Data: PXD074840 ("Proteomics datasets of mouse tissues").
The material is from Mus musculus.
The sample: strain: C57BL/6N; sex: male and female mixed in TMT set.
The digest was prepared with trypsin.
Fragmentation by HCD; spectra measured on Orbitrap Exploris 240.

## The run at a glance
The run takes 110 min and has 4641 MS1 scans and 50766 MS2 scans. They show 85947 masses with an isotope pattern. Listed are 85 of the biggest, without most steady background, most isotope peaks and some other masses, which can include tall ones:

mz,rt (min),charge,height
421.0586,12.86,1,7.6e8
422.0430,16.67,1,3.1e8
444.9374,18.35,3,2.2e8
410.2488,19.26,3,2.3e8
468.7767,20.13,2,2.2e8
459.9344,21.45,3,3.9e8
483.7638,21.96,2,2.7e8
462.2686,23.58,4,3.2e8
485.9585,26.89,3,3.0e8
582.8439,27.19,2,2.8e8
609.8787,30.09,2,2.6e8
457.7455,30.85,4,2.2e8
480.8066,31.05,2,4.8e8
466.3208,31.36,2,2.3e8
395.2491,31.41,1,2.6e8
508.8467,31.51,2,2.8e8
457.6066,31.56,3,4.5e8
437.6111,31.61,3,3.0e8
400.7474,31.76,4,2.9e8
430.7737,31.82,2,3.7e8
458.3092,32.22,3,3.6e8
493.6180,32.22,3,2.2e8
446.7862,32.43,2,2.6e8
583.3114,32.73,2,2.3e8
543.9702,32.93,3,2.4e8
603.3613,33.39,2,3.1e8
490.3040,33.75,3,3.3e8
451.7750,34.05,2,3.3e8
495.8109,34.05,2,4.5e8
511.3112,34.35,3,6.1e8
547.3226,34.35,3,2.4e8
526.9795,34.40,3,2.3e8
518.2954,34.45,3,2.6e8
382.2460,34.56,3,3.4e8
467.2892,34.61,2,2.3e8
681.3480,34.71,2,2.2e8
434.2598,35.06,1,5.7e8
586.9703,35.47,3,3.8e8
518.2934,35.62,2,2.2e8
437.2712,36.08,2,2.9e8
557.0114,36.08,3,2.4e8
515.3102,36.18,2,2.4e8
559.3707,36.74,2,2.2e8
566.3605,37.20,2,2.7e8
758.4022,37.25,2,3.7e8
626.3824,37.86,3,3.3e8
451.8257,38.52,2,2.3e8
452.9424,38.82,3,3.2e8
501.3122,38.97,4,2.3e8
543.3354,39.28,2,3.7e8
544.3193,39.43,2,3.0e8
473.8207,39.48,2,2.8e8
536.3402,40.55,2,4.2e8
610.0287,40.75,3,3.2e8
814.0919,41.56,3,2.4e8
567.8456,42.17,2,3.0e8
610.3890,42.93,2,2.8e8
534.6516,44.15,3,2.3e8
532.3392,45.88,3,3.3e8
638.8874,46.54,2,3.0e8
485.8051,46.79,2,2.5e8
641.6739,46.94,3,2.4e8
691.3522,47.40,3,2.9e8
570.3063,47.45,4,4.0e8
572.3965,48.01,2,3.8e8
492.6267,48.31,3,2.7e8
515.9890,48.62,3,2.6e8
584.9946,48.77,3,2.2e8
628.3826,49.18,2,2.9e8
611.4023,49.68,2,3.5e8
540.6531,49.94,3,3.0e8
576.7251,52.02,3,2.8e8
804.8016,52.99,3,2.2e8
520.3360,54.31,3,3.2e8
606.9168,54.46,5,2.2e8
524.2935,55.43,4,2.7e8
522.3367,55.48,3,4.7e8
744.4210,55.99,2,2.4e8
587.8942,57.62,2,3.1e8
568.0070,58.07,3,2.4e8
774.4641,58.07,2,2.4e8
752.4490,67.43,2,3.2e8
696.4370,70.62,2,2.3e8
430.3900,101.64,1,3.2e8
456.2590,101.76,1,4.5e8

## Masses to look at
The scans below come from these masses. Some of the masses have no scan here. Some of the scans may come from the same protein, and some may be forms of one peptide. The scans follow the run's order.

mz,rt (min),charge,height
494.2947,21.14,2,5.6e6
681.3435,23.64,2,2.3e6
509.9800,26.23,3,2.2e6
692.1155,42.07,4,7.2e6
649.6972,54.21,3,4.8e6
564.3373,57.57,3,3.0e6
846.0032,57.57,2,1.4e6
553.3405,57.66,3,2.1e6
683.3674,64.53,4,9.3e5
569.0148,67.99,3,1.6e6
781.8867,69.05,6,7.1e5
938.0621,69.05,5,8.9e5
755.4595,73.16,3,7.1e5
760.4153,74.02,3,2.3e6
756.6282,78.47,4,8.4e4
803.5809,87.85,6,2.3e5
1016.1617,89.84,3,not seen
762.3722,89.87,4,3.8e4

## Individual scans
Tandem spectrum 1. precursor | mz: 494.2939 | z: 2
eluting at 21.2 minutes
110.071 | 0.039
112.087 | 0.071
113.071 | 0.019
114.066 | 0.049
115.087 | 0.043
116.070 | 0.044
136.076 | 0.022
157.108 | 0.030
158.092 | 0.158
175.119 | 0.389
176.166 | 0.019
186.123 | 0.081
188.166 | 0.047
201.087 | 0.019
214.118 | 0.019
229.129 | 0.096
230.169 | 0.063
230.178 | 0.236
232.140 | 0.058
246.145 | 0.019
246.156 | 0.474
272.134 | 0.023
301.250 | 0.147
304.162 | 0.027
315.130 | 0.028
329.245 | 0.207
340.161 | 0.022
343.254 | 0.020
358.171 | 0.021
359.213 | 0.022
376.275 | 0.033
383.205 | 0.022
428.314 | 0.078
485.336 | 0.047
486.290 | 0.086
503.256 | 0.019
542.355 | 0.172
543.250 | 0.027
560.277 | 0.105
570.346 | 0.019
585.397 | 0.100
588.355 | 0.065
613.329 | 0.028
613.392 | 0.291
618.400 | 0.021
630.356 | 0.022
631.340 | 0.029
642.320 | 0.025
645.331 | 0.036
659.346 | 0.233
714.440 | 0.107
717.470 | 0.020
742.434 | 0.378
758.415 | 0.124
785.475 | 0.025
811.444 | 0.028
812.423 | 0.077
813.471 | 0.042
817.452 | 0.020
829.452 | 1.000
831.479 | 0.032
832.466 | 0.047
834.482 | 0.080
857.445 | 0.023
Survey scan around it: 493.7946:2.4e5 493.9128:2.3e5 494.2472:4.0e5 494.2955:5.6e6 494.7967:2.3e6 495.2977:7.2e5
Sequences that fit:
1) (+229.16)-VVGGAEAR [99%]
Source protein: Chymotrypsin-like elastase family member 1 (Cela1, Q91X79)
Matched peaks: y2 (246.156), y1 (175.119), b6 (742.434), b5 (613.392), y7 (659.346), b1 (329.245), b4 (542.355), y1-NH3 (158.092), a1 (301.250), a6 (714.440), y6 (560.277), a5 (585.397), y2-NH3 (229.129), b2 (428.314), imm(R-NH3) (112.087), cleaved tag (230.169), b3 (485.336), b7 (813.471), y1-H2O (157.108), internal GGAE (315.130), y6-NH3 (543.250), a7 (785.475), y7-NH3 (642.320), y6-NH3 2+ (272.134), y3-NH3 (358.171), internal VGG (214.118), internal AE (201.087), y5 (503.256)

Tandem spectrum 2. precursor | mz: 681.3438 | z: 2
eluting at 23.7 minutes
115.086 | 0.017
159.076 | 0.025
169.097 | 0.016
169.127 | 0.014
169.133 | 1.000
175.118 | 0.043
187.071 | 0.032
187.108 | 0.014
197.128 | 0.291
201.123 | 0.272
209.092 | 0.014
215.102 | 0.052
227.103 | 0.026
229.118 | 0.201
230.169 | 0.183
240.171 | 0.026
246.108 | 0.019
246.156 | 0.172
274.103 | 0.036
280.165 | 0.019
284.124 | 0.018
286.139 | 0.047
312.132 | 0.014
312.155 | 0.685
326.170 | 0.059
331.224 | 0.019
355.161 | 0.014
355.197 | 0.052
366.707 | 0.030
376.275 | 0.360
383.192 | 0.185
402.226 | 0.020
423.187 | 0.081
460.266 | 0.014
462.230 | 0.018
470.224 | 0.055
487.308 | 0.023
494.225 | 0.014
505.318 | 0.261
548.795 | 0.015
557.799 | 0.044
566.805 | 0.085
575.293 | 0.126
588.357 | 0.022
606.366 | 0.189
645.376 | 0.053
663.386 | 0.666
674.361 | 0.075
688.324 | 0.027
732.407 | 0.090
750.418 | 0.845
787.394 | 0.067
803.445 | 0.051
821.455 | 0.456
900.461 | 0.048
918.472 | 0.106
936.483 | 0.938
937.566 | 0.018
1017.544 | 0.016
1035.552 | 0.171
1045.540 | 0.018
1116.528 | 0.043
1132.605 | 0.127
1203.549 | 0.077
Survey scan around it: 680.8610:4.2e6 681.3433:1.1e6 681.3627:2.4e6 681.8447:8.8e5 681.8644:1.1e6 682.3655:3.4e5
Sequences that fit:
1) (+229.16)-TEDVPETDAR [65%]
2) anything else [35%]
Source protein: Chymotrypsin-like elastase family member 1 (Cela1, Q91X79), if the peptide is right
Matched peaks: cleaved tag (230.169), y2 (246.156), b3 (575.293), b4 (674.361), y7 (787.394), b6 (900.461), y1 (175.118), b8 (1116.528), y6 (688.324), b1 (331.224), y4 (462.230), b2 (460.266)

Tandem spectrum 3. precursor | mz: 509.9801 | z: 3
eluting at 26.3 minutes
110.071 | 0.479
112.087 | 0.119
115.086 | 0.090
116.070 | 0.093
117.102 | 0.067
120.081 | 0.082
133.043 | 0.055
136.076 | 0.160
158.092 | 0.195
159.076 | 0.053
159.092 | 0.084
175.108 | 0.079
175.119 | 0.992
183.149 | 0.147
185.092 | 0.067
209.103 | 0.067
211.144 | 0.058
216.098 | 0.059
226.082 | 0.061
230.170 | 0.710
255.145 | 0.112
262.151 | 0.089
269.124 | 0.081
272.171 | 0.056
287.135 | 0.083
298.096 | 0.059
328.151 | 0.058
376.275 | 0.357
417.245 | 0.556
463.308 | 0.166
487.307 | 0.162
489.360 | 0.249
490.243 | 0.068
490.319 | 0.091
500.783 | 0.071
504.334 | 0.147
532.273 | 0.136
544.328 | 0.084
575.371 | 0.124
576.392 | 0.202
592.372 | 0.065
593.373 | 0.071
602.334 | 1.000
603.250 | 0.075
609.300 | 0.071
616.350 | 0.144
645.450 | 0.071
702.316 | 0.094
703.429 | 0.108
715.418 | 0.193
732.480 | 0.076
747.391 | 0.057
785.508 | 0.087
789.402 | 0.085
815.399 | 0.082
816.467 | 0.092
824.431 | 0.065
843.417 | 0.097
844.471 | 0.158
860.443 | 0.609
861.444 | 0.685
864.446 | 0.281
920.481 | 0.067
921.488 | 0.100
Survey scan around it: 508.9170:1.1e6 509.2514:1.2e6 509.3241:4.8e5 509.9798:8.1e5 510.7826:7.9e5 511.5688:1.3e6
Sequences that fit:
1) AQGEK(+229.16)PLAGAK(+229.16) [60%]
2) anything else [40%]
Source protein: Putative adenosylhomocysteinase 3 (Ahcyl2, Q68FL4) (or a close relative), if the peptide is right
Matched peaks: cleaved tag (230.170), y1 (376.275), y3-NH3 (487.307), y3 (504.334), y4 (575.371), y6 (785.508)

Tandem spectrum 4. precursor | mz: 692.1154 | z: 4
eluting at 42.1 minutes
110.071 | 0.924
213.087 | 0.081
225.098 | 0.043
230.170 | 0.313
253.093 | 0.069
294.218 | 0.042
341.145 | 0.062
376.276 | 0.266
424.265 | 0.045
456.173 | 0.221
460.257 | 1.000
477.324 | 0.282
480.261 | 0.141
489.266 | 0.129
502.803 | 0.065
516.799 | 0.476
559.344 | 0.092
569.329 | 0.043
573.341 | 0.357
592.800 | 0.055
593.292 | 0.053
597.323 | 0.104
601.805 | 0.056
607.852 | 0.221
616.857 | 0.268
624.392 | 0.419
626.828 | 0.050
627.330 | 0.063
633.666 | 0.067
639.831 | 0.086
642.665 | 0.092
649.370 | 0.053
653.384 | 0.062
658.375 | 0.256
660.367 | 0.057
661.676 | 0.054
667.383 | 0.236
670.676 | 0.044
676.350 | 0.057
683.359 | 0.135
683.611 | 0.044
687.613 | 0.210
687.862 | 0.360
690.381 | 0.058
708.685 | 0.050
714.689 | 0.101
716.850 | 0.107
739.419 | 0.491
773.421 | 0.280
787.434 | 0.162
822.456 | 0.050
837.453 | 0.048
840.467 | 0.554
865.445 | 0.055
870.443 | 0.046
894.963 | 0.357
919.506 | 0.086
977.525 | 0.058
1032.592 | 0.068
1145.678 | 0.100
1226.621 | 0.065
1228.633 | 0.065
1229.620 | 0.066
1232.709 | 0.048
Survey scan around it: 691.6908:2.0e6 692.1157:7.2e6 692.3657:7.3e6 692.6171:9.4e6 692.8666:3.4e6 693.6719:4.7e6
Sequences that fit:
1) (+229.16)-K(+229.16)GC(+57.02)DLISTPDQDHTDFTK(+229.16) [99%]
Source protein: Thiamine pyrophosphokinase 1 (Tpk1, Q9R0M5)
Matched peaks: b4 2+ (460.257), imm(H) (110.071), y5 (840.467), y4 (739.419), b5 2+ (516.799), y3 (624.392), precursor-NH3 4+ (687.862), b12 2+ (894.963), b6 2+ (573.341), cleaved tag (230.170), y2 (477.324), b10 2+ (773.421), b7 2+ (616.857), y1 (376.276), b8-H2O 2+ (658.375), b8 2+ (667.383), internal PDQD (456.173), b7-H2O 2+ (607.852), precursor-H2O 4+ (687.613), y6-H2O 2+ (480.261), y6 2+ (489.266), y10 2+ (716.850), b15 3+ (714.689), b6 (1145.678), b13 3+ (642.665), b4 (919.506), internal PD (213.087), internal DH (253.093), b5 (1032.592), internal PDQ (341.145), y6 (977.525), b14 3+ (676.350), y8-H2O 2+ (601.805), y5-H2O (822.456), b7 (1232.709), b11 2+ (837.453), internal DH-CO (225.098), b1 2+ (294.218)

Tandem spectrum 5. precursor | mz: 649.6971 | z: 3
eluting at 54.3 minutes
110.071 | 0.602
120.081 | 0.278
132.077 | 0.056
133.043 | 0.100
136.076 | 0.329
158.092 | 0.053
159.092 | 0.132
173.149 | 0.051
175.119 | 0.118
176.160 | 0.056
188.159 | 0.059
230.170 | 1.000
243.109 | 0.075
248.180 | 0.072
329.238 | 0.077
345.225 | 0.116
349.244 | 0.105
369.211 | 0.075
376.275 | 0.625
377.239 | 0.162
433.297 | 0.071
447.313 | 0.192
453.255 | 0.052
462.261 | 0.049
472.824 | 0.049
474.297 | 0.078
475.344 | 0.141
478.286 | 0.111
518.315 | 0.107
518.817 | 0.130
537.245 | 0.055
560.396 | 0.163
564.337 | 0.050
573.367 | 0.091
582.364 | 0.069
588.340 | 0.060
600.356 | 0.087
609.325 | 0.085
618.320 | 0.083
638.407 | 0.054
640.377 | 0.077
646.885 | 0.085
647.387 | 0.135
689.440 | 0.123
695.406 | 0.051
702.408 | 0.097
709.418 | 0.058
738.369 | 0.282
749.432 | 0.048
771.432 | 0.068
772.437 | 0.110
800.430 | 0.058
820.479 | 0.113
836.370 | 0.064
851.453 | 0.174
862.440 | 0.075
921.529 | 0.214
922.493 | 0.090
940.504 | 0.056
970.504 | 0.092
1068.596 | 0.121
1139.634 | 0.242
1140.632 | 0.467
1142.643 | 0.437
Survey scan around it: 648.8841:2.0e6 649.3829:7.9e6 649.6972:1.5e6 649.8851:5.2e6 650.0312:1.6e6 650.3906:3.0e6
Sequences that fit:
1) (+229.16)-EQLHVSAVEMFAK(+229.16) [90%]
Source protein: Tetratricopeptide repeat protein 38 (Ttc38, A3KMP2)
Matched peaks: cleaved tag (230.170), y1 (376.275), imm(H) (110.071), imm(F) (120.081), y2 (447.313), b3 (600.356), b4 2+ (369.211), b6-H2O 2+ (453.255), b6 2+ (462.261)
Probably mixed in: (+229.16)-FTMELAK(+229.16) (2+), giving b2 (478.286), y3 (560.396), b3 (609.325), y4 (689.440), b4 (738.369), y5 (820.479), b5 (851.453), y6 (921.529), b6 (922.493)

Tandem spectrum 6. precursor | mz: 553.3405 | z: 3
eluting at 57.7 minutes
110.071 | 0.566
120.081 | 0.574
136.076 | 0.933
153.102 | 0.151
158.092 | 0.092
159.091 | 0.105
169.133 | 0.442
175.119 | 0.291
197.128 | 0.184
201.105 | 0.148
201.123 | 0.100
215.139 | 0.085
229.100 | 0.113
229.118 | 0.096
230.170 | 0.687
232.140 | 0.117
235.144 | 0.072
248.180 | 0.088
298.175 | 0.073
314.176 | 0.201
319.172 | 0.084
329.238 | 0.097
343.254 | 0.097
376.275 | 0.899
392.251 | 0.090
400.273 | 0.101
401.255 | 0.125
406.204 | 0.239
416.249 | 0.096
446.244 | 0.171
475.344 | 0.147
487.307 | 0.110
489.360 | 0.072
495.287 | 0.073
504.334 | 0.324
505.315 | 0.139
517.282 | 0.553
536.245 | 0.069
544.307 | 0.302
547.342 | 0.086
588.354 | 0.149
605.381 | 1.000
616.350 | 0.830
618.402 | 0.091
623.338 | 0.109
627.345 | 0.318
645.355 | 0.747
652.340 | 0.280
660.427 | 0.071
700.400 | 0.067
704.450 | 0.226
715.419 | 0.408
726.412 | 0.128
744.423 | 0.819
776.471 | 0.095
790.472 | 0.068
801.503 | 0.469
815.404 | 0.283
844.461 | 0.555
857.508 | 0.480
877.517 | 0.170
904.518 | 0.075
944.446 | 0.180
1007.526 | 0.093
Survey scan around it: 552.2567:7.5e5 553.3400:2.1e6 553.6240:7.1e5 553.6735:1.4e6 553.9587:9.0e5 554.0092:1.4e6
Sequences that fit:
1) (+229.16)-WQTVLPVTQK(+229.16) [99%]
Source protein: Tetratricopeptide repeat protein 38 (Ttc38, A3KMP2)
Matched peaks: y3 (605.381), y1 (376.275), b4 (744.423), b3 (645.355), cleaved tag (230.170), b5 (857.508), y5 (801.503), y2 (504.334), b3-H2O (627.345), b2 (544.307), y4 (704.450), y3-NH3 (588.354), b4-H2O (726.412), y5 2+ (401.255), y2-NH3 (487.307), imm(W) (159.091), b1 (416.249), y5-H2O 2+ (392.251), internal PVT (298.175)

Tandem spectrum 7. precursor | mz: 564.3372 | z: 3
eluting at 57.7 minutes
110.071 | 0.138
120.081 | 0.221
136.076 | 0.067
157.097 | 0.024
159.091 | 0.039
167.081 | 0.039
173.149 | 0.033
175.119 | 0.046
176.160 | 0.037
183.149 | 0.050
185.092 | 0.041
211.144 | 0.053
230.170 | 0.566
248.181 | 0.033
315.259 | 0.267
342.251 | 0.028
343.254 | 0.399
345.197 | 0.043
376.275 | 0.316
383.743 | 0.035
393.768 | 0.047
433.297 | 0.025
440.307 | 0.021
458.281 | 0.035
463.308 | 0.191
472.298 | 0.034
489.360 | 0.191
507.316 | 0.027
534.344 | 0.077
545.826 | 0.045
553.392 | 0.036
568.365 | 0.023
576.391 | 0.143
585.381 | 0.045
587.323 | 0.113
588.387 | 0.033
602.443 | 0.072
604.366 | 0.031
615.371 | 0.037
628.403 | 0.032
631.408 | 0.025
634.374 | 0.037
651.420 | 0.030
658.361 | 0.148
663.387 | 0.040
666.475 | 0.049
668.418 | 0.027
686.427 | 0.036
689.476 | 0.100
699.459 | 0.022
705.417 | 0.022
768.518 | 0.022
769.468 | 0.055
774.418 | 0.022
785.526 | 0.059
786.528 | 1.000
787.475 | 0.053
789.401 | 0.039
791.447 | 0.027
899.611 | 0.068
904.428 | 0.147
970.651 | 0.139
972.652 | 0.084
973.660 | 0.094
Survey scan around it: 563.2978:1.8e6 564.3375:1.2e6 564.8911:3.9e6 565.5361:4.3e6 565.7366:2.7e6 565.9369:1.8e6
Sequences that fit:
1) (+229.16)-ELLTTLQEASK(+229.16) [95%]
Source protein: Tetratricopeptide repeat protein 38 (Ttc38, A3KMP2)
Matched peaks: cleaved tag (230.170), y1 (376.275), y2 (463.308), y3 (534.344), b5-H2O (769.468), b5 (787.475), b3 (585.381), y4 (663.387), b4 (686.427), b2 (472.298), b4-H2O (668.418), y5 (791.447), y5-NH3 (774.418)

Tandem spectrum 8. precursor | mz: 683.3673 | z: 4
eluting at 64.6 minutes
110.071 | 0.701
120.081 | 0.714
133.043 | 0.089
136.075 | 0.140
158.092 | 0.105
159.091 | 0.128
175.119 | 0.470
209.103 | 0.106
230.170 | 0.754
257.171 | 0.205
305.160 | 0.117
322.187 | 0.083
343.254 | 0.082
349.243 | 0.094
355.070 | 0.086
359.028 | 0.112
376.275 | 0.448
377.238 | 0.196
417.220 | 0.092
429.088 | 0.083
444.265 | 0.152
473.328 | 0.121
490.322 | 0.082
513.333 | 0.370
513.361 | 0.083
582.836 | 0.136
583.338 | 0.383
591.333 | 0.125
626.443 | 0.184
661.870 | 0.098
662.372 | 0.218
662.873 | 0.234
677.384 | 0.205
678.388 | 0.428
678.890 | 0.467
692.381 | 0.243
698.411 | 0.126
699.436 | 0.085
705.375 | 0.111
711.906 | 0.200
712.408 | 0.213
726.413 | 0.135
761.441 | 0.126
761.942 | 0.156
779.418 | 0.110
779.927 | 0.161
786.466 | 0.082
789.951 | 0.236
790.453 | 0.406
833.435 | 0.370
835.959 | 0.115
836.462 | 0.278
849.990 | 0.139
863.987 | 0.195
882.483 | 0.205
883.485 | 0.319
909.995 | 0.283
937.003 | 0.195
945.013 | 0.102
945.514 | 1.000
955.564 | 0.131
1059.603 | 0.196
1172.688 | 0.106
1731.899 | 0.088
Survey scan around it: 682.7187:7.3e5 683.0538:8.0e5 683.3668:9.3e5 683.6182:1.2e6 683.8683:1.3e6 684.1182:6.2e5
Sequences that fit:
1) (+229.16)-DVFNQLLIHAAMTC(+57.02)TSSVHK(+229.16) [99%]
Source protein: Tetratricopeptide repeat protein 38 (Ttc38, A3KMP2)
Matched peaks: cleaved tag (230.170), imm(F) (120.081), imm(H) (110.071), y1 (376.275), b5 (833.435), y2 (513.333), a4 (677.384), y2 2+ (257.171), b7 (1059.603), b2 (444.265), b11 2+ (726.413), b3 (591.333), b4 (705.375), b8 (1172.688), imm(C(cam)) (133.043), y4 (699.436), internal IHA (322.187), y5 (786.466)

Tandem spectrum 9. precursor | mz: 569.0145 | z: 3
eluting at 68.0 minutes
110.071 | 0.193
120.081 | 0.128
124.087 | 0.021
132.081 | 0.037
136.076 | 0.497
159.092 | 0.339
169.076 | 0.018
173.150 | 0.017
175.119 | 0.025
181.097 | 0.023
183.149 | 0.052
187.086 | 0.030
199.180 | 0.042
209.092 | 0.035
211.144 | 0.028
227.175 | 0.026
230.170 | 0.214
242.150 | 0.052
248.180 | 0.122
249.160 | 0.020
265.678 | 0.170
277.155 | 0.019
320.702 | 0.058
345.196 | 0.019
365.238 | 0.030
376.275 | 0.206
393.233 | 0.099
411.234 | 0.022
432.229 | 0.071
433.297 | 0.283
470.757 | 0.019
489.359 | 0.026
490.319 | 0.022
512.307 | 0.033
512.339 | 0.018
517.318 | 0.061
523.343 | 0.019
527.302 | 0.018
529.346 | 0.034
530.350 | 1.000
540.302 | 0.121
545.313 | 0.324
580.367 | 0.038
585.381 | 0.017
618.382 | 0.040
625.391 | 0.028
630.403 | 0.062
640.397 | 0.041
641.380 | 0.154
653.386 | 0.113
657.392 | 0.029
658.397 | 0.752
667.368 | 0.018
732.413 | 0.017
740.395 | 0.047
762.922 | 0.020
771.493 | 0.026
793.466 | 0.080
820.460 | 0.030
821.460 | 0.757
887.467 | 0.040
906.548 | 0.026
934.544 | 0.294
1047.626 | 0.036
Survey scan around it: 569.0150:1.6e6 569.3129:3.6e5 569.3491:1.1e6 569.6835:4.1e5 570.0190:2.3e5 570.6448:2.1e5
Sequences that fit:
1) (+229.16)-DSLIYLLQPGK(+229.16) [99%]
Source protein: Thiamine pyrophosphokinase 1 (Tpk1, Q9R0M5)
Matched peaks: y3 (530.350), b5 (821.460), b4 (658.397), imm(Y) (136.076), b3 (545.313), b6 (934.544), y2 (433.297), cleaved tag (230.170), y1 (376.275), y3 2+ (265.678), y4-NH3 (641.380), a5 (793.466), b2 (432.229), a4 (630.403), a3 (517.318), internal LQ (242.150), internal LI-CO (199.180), y4-H2O (640.397), b7 (1047.626), internal LI (227.175), a6 (906.548), y5 (771.493), internal IY-CO (249.160), internal IY (277.155), b1 (345.196), b3-H2O (527.302), y3-H2O (512.339)

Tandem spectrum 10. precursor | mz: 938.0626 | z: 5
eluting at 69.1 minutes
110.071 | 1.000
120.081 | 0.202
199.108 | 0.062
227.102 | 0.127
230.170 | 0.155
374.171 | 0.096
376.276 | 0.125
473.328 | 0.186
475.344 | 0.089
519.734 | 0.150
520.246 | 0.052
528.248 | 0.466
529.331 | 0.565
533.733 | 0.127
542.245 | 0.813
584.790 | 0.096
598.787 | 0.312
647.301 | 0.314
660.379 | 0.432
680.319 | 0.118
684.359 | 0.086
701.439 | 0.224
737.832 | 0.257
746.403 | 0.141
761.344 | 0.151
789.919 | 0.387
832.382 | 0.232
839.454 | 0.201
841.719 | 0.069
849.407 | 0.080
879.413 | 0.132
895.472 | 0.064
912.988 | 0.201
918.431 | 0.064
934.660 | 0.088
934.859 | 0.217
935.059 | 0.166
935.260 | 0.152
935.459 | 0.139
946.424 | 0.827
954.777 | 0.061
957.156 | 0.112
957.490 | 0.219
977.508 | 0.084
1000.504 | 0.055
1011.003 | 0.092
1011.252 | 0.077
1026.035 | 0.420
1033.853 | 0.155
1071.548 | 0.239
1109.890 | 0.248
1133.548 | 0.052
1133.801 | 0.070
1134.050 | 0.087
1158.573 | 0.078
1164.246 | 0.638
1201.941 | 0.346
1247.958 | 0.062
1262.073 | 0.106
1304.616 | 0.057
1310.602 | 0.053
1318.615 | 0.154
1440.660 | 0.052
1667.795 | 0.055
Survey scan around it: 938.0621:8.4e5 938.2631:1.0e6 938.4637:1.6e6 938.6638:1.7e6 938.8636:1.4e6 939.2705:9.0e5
Sequences that fit:
1) (+229.16)-AC(+57.02)ADGGANHLYDLTEGERESFLPEFVSGDFDSIRPEVK(+229.16) [99%]
Source protein: Thiamine pyrophosphokinase 1 (Tpk1, Q9R0M5)
Matched peaks: imm(H) (110.071), b8 (946.424), b9 2+ (542.245), y28 3+ (1164.246), y7 2+ (529.331), y9 2+ (660.379), y16 2+ (1026.035), y12 2+ (789.919), y29 3+ (1201.941), b4 (647.301), b10 2+ (598.787), b12 2+ (737.832), y27 3+ (1109.890), y26 3+ (1071.548), b7 (832.382), y4 (701.439), y23 3+ 13C (957.490), precursor-NH3 5+ 13C (934.859), imm(F) (120.081), y14 2+ (912.988), y13 2+ (839.454), precursor-NH3 5+ 13C2 (935.059), cleaved tag (230.170), y25 3+ (1033.853), b22 2+ (1318.615), precursor-NH3 5+ 13C3 (935.260), b6 (761.344), y11 2+ (746.403), b22 3+ (879.413), internal PE (227.102), b9-NH3 2+ (533.733), y1 (376.276), b11 2+ (680.319), y23 3+ (957.156), b21 2+ (1262.073), internal PEF (374.171), y2 (475.344), precursor-NH3 5+ (934.660), y16 3+ (684.359), y15 2+ (977.508), b21 3+ (841.719), a8 (918.431), internal PE-CO (199.108), b24 3+ (954.777)

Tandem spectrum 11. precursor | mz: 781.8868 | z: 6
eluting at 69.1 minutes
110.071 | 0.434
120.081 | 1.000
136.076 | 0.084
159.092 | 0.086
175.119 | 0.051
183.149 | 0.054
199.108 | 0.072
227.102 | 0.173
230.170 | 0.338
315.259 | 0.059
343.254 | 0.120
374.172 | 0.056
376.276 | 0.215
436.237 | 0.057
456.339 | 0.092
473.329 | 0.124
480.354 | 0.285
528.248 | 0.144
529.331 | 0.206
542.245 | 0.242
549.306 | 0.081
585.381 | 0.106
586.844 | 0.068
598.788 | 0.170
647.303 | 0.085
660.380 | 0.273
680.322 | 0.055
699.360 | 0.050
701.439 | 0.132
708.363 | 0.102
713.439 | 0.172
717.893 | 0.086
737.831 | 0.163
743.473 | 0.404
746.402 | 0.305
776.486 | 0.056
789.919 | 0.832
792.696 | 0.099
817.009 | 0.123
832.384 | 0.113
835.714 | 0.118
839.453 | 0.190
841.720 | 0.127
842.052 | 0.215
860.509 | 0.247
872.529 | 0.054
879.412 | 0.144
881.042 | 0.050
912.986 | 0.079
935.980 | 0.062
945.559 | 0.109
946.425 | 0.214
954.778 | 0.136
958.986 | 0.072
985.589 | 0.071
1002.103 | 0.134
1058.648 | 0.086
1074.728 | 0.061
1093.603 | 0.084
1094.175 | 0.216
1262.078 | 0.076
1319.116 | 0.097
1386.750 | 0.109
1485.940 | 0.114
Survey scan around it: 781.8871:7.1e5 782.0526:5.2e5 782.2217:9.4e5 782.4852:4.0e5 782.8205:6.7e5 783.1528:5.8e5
The same neutral mass as scan 10, in a different charge state and at about the same time. Recurring here: scan 10's y1, y4, y7 2+, y9 2+, y11 2+, y12 2+, y13 2+ and y14 2+.
Sequences that fit:
1) (+229.16)-AC(+57.02)ADGGANHLYDLTEGERESFLPEFVSGDFDSIRPEVK(+229.16) [99%]
Source protein: Thiamine pyrophosphokinase 1 (Tpk1, Q9R0M5)
Matched peaks: imm(F) (120.081), y12 2+ (789.919), imm(H) (110.071), cleaved tag (230.170), y11 2+ (746.402), y9 2+ (660.380), b9 2+ (542.245), y1 (376.276), b21 3+ 13C (842.052), b8 (946.425), y7 2+ (529.331), y13 2+ (839.453), internal PE (227.102), b10 2+ (598.788), b12 2+ (737.831), b22 3+ (879.412), b24 3+ (954.778), y4 (701.439), b21 3+ (841.720), b7 (832.384), b20 3+ (792.696), y10 2+ (717.893), b4 (647.303), imm(Y) (136.076), y14 2+ (912.986), b21 2+ (1262.078), internal PE-CO (199.108), y8 2+ (586.844), internal PEF (374.172), b11 2+ (680.322)
Probably mixed in: (+229.16)-ILEQFPGGSIDLLK(+229.16)K(+229.16) (3+), giving b2 (456.339), b3 (585.381), b4 (713.439), b5 (860.509), y5 (1074.728), b11 (1386.750), y10 (1485.940)

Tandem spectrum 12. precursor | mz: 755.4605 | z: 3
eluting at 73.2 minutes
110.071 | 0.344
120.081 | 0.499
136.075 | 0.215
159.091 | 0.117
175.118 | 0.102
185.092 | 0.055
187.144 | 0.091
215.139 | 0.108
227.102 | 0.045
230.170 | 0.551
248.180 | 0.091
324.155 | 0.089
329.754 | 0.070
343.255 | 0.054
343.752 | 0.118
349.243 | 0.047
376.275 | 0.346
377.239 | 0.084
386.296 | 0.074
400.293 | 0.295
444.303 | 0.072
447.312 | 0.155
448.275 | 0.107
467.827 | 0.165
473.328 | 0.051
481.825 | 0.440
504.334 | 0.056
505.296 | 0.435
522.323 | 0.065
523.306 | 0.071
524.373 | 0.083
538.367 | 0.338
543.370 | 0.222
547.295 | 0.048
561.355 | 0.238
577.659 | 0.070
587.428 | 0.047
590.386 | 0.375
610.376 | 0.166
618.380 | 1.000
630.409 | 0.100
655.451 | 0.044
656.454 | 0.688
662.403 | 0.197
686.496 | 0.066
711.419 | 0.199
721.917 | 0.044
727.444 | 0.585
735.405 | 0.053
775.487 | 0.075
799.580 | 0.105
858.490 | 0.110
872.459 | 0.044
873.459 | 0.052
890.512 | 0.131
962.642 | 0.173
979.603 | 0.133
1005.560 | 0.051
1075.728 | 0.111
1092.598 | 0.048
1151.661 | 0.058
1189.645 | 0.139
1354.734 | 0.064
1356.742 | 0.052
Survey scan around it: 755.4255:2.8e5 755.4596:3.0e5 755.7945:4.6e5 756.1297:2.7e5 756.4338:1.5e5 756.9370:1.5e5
Sequences that fit:
1) (+229.16)-K(+229.16)VLYLPSFFTYAK(+229.16) [99%]
Source protein: Mitochondrial carrier homolog 1 (Mtch1, Q791T5)
Matched peaks: cleaved tag (230.170), imm(F) (120.081), b4 2+ (481.825), y1 (376.275), b5 2+ (538.367), b3 2+ (400.293), imm(Y) (136.075), y4 (711.419), b4 (962.642), y3 (610.376), y2 (447.312), y8 (1189.645), b2 2+ (343.752), b5 (1075.728), y5 (858.490), b3 (799.580), b7 2+ (630.409), b2 (686.496), y6 (1005.560), y7 (1092.598), b1 (587.428)
Probably mixed in: (+229.16)-LTVLPPELGNLDLTGQK(+229.16) (3+), giving b2 (444.303), y2 (504.334), b3 (543.370), y3 (561.355), b4 (656.454), y4 (662.403), y5 (775.487), y6 (890.512), b7 (979.603)

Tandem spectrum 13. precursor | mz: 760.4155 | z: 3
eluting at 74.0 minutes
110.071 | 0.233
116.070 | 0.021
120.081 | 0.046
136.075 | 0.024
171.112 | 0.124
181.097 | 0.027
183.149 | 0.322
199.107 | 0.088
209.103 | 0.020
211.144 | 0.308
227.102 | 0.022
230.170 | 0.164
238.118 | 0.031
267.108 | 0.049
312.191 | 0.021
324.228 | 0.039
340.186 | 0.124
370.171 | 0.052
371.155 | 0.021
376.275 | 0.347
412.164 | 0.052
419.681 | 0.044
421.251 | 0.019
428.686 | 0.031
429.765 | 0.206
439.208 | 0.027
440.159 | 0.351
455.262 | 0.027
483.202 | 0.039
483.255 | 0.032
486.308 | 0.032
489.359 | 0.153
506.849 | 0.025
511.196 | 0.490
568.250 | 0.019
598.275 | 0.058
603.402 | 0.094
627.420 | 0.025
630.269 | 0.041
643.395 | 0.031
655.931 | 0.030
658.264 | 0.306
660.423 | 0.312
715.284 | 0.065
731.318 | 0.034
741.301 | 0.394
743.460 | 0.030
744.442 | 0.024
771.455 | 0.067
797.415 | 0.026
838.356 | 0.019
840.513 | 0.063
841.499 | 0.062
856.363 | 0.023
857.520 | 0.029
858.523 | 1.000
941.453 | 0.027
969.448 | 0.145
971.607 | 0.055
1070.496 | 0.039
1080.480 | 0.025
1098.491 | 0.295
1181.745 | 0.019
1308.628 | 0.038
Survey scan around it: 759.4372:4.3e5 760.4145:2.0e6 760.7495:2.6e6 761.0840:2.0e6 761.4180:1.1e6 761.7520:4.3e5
Sequences that fit:
1) (+42.01)-MEHAFTPLEPLLPTGNLK(+229.16) [99%]
Source protein: Thiamine pyrophosphokinase 1 (Tpk1, Q9R0M5)
Matched peaks: y6 (858.523), b4 (511.196), b6-H2O (741.301), b3 (440.159), y1 (376.275), internal PL-CO (183.149), y4 (660.423), internal PL (211.144), b5 (658.264), b9 (1098.491), imm(H) (110.071), y6 2+ (429.765), cleaved tag (230.170), y2 (489.359), b8 (969.448), internal TP-CO (171.112), internal PLE (340.186), y3 (603.402), internal TP (199.107), y6-H2O (840.513), y6-NH3 (841.499), b10 2+ (598.275), y7 (971.607), a3 (412.164), internal PTGN (370.171), internal EH (267.108), imm(F) (120.081), b7-H2O 2+ (419.681), a5 (630.269), a4 (483.202), internal PLL (324.228), a9 (1070.496), b11 (1308.628), internal PTGNL (483.255), y7 2+ (486.308), b7 2+ (428.686), y4-NH3 (643.395), y5-H2O (743.460), internal TP-H2O (181.097), a8 (941.453), b9-H2O (1080.480), y5-NH3 (744.442), b7 (856.363), internal EP (227.102), b6-H2O 2+ (371.155), internal TPL (312.191), internal HA (209.103), y9 (1181.745), y6-NH3 2+ (421.251), b7-H2O (838.356)

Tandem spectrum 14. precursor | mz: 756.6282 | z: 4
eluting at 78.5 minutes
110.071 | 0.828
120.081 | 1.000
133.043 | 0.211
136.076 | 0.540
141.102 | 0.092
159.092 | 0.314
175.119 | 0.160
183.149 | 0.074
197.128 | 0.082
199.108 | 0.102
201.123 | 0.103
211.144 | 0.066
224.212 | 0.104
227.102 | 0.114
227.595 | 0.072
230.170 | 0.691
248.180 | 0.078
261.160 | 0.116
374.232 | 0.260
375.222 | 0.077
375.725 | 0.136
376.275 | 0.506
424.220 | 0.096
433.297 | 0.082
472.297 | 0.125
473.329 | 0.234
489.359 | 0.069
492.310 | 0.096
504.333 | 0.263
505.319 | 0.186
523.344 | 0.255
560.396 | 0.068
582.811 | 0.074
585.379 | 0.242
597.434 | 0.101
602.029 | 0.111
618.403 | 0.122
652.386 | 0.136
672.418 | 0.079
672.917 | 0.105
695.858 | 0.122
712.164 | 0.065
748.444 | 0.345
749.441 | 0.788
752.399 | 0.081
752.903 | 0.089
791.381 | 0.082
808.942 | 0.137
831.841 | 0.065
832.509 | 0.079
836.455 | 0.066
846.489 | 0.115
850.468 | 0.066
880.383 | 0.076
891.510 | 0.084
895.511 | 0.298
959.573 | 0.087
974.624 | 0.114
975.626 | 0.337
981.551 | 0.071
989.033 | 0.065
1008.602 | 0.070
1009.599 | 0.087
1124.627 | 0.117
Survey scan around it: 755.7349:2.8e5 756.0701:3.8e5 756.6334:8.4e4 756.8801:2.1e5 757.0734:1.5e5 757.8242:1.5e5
Sequences that fit:
1) (+229.16)-DSDMLAC(+57.02)HNYWHWALYLIEK(+229.16) [90%]
Source protein: Tetratricopeptide repeat protein 38 (Ttc38, A3KMP2)
Matched peaks: imm(H) (110.071), cleaved tag (230.170), imm(Y) (136.076), y1 (376.275), imm(W) (159.092), imm(C(cam)) (133.043), y2 (505.319), y3 (618.403), b5 (791.381), b12 2+ (880.383)

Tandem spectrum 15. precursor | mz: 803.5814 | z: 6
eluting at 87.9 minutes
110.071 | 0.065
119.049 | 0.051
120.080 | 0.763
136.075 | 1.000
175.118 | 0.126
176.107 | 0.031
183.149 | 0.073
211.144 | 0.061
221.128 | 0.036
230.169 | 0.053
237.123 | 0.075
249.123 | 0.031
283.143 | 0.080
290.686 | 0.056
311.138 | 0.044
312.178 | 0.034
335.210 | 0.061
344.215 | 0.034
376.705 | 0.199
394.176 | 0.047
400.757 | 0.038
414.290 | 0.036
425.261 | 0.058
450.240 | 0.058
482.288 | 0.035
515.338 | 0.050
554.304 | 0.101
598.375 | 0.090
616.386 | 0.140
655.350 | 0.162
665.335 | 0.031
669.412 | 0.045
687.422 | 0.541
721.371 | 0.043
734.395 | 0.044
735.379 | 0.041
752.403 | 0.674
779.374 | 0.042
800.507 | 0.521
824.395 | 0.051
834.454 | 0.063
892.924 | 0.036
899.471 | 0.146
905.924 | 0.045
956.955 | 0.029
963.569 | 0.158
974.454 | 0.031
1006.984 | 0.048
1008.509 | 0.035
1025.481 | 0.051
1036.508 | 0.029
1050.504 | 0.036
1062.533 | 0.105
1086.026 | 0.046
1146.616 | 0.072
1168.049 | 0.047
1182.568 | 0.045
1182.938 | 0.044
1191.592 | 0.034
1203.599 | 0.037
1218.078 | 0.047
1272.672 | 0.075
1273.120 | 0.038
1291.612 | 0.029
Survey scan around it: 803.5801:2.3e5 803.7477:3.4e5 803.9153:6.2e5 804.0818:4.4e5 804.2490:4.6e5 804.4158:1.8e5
Sequences that fit:
1) (+229.16)-LATTALYFTYSALEEEMDRNK(+229.16)DHPAFAPLYFPTELHR [90%]
Source protein: Heme oxygenase 2 (Hmox2, O70252)
Matched peaks: imm(Y) (136.075), imm(F) (120.080), y6 (752.403), b5 (687.422), b6 (800.507), y6 2+ (376.705), y5 (655.350), b7 (963.569), y7 (899.471), b4 (616.386), y1 (175.118), y8 (1062.533), y4 (554.304), b4-H2O (598.375), internal YF-CO (283.143), y10 (1272.672), internal PL-CO (183.149), imm(H) (110.071), internal PL (211.144), y7 2+ (450.240), y3 (425.261), cleaved tag (230.169), b3 (515.338), b5-H2O (669.412), internal YF (311.138), y6-H2O (734.395), y6-NH3 (735.379), internal FT-CO (221.128), b2 (414.290), y2 (312.178), internal FT (249.123)

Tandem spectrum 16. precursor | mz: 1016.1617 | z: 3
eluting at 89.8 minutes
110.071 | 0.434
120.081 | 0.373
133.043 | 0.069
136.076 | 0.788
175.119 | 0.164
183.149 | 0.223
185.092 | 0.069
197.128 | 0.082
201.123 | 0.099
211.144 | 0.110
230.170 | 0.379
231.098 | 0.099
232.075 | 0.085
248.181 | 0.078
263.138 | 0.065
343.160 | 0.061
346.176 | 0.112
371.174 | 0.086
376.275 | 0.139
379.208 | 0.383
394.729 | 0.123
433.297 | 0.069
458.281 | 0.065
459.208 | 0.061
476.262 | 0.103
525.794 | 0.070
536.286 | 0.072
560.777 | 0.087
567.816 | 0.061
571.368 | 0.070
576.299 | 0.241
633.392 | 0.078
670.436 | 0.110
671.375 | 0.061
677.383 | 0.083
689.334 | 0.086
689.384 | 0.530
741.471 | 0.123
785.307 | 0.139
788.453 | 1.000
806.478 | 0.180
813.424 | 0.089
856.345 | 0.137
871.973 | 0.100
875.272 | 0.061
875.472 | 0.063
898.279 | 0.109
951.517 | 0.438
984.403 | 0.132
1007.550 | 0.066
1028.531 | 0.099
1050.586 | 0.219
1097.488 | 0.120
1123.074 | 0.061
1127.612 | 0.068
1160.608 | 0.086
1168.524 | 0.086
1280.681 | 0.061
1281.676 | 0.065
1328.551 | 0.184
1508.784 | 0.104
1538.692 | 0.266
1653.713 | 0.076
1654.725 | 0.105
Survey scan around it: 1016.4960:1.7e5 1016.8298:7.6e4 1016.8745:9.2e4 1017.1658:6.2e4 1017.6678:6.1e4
Sequences that fit:
1) (+229.16)-AMGSIVYVTEIDPIC(+57.02)ALQAC(+57.02)MDGFR [99%]
Source protein: Putative adenosylhomocysteinase 3 (Ahcyl2, Q68FL4)
Matched peaks: b6 (788.453), imm(Y) (136.076), b5 (689.384), b7 (951.517), y3 (379.208), cleaved tag (230.170), imm(F) (120.081), y13 (1538.692), b4 (576.299), internal PI-CO (183.149), b8 (1050.586), y11 (1328.551), y1 (175.119), y6 (785.307), y7 (856.345), y8 (984.403), y9 (1097.488), internal PI (211.144), y14 13C (1654.725), b12 (1508.784), internal SI (201.123), internal TE (231.098), y10 (1168.524), internal PIC(+57.02) (371.174), internal C(+57.02)A (232.075), y14 (1653.713), imm(C(cam)) (133.043), b10 13C (1281.676), internal VY (263.138), internal TEID (459.208), b10 (1280.681), b5-H2O (671.375)

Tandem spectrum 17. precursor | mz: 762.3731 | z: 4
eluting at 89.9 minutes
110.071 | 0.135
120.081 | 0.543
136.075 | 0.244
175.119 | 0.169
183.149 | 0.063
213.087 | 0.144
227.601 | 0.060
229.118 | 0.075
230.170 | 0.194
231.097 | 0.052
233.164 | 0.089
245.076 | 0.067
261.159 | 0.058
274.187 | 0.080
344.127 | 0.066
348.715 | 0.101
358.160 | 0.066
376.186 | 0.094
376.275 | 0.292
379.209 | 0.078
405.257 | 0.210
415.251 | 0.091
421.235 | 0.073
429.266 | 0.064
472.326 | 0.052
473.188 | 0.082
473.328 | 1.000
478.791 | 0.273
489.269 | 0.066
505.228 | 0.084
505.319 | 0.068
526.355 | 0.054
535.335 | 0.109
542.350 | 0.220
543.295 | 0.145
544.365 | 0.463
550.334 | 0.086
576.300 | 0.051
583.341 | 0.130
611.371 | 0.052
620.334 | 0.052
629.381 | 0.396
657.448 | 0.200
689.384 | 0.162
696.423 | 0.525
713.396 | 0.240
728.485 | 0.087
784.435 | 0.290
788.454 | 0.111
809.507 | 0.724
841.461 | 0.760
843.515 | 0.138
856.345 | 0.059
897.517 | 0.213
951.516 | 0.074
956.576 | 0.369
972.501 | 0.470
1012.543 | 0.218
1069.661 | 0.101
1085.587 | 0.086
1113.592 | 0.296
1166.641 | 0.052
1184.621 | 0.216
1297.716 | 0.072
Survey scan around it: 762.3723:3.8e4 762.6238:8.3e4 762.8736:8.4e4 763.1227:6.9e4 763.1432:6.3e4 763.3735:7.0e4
Same neutral mass as scan 16, in a different charge state and at about the same time. Shared peaks include that scan's b4, b5, b6, b7, y1, y3 and y7.
Sequences that fit:
1) (+229.16)-AMGSIVYVTEIDPIC(+57.02)ALQAC(+57.02)MDGFR [90%]
Source protein: Putative adenosylhomocysteinase 3 (Ahcyl2, Q68FL4)
Matched peaks: imm(F) (120.081), imm(Y) (136.075), cleaved tag (230.170), y1 (175.119), b5 (689.384), b6 (788.454), y3 (379.209), b7 (951.516), b3 (489.269), y7 (856.345), b4 (576.300)

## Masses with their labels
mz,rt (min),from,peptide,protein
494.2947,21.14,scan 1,(+229.16)-VVGGAEAR,Cela1
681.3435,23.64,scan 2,(+229.16)-TEDVPETDAR (uncertain),"Cela1, if the peptide is right"
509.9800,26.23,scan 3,AQGEK(+229.16)PLAGAK(+229.16) (uncertain),"Ahcyl2 (or a close relative), if the peptide is right"
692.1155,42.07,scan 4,(+229.16)-K(+229.16)GC(+57.02)DLISTPDQDHTDFTK(+229.16),Tpk1
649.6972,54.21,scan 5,(+229.16)-EQLHVSAVEMFAK(+229.16),Ttc38
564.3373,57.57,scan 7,(+229.16)-ELLTTLQEASK(+229.16),Ttc38
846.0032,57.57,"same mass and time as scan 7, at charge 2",(+229.16)-ELLTTLQEASK(+229.16),Ttc38
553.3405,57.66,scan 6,(+229.16)-WQTVLPVTQK(+229.16),Ttc38
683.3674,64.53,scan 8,(+229.16)-DVFNQLLIHAAMTC(+57.02)TSSVHK(+229.16),Ttc38
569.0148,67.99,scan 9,(+229.16)-DSLIYLLQPGK(+229.16),Tpk1
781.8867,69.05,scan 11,(+229.16)-AC(+57.02)ADGGANHLYDLTEGERESFLPEFVSGDFDSIRPEVK(+229.16),Tpk1
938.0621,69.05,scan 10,(+229.16)-AC(+57.02)ADGGANHLYDLTEGERESFLPEFVSGDFDSIRPEVK(+229.16),Tpk1
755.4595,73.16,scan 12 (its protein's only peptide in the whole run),(+229.16)-K(+229.16)VLYLPSFFTYAK(+229.16),Mtch1 (rests on one peptide)
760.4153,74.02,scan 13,(+42.01)-MEHAFTPLEPLLPTGNLK(+229.16),Tpk1
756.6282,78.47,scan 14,(+229.16)-DSDMLAC(+57.02)HNYWHWALYLIEK(+229.16),Ttc38
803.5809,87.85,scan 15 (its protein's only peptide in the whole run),(+229.16)-LATTALYFTYSALEEEMDRNK(+229.16)DHPAFAPLYFPTELHR,Hmox2 (rests on one peptide)
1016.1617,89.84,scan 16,(+229.16)-AMGSIVYVTEIDPIC(+57.02)ALQAC(+57.02)MDGFR,Ahcyl2
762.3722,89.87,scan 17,(+229.16)-AMGSIVYVTEIDPIC(+57.02)ALQAC(+57.02)MDGFR,Ahcyl2

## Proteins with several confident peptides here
- Scans 4, 9, 10, 11 and 13: 4 peptides of Thiamine pyrophosphokinase 1 (Tpk1, Q9R0M5). These scans cover residues 1-18, 43-80, 86-103 and 159-169 of its 243 residues.
- Scans 5, 6, 7, 8 and 14: 5 peptides of Tetratricopeptide repeat protein 38 (Ttc38, A3KMP2). These scans cover residues 105-117, 242-261, 309-318, 347-357 and 412-431 of its 465 residues.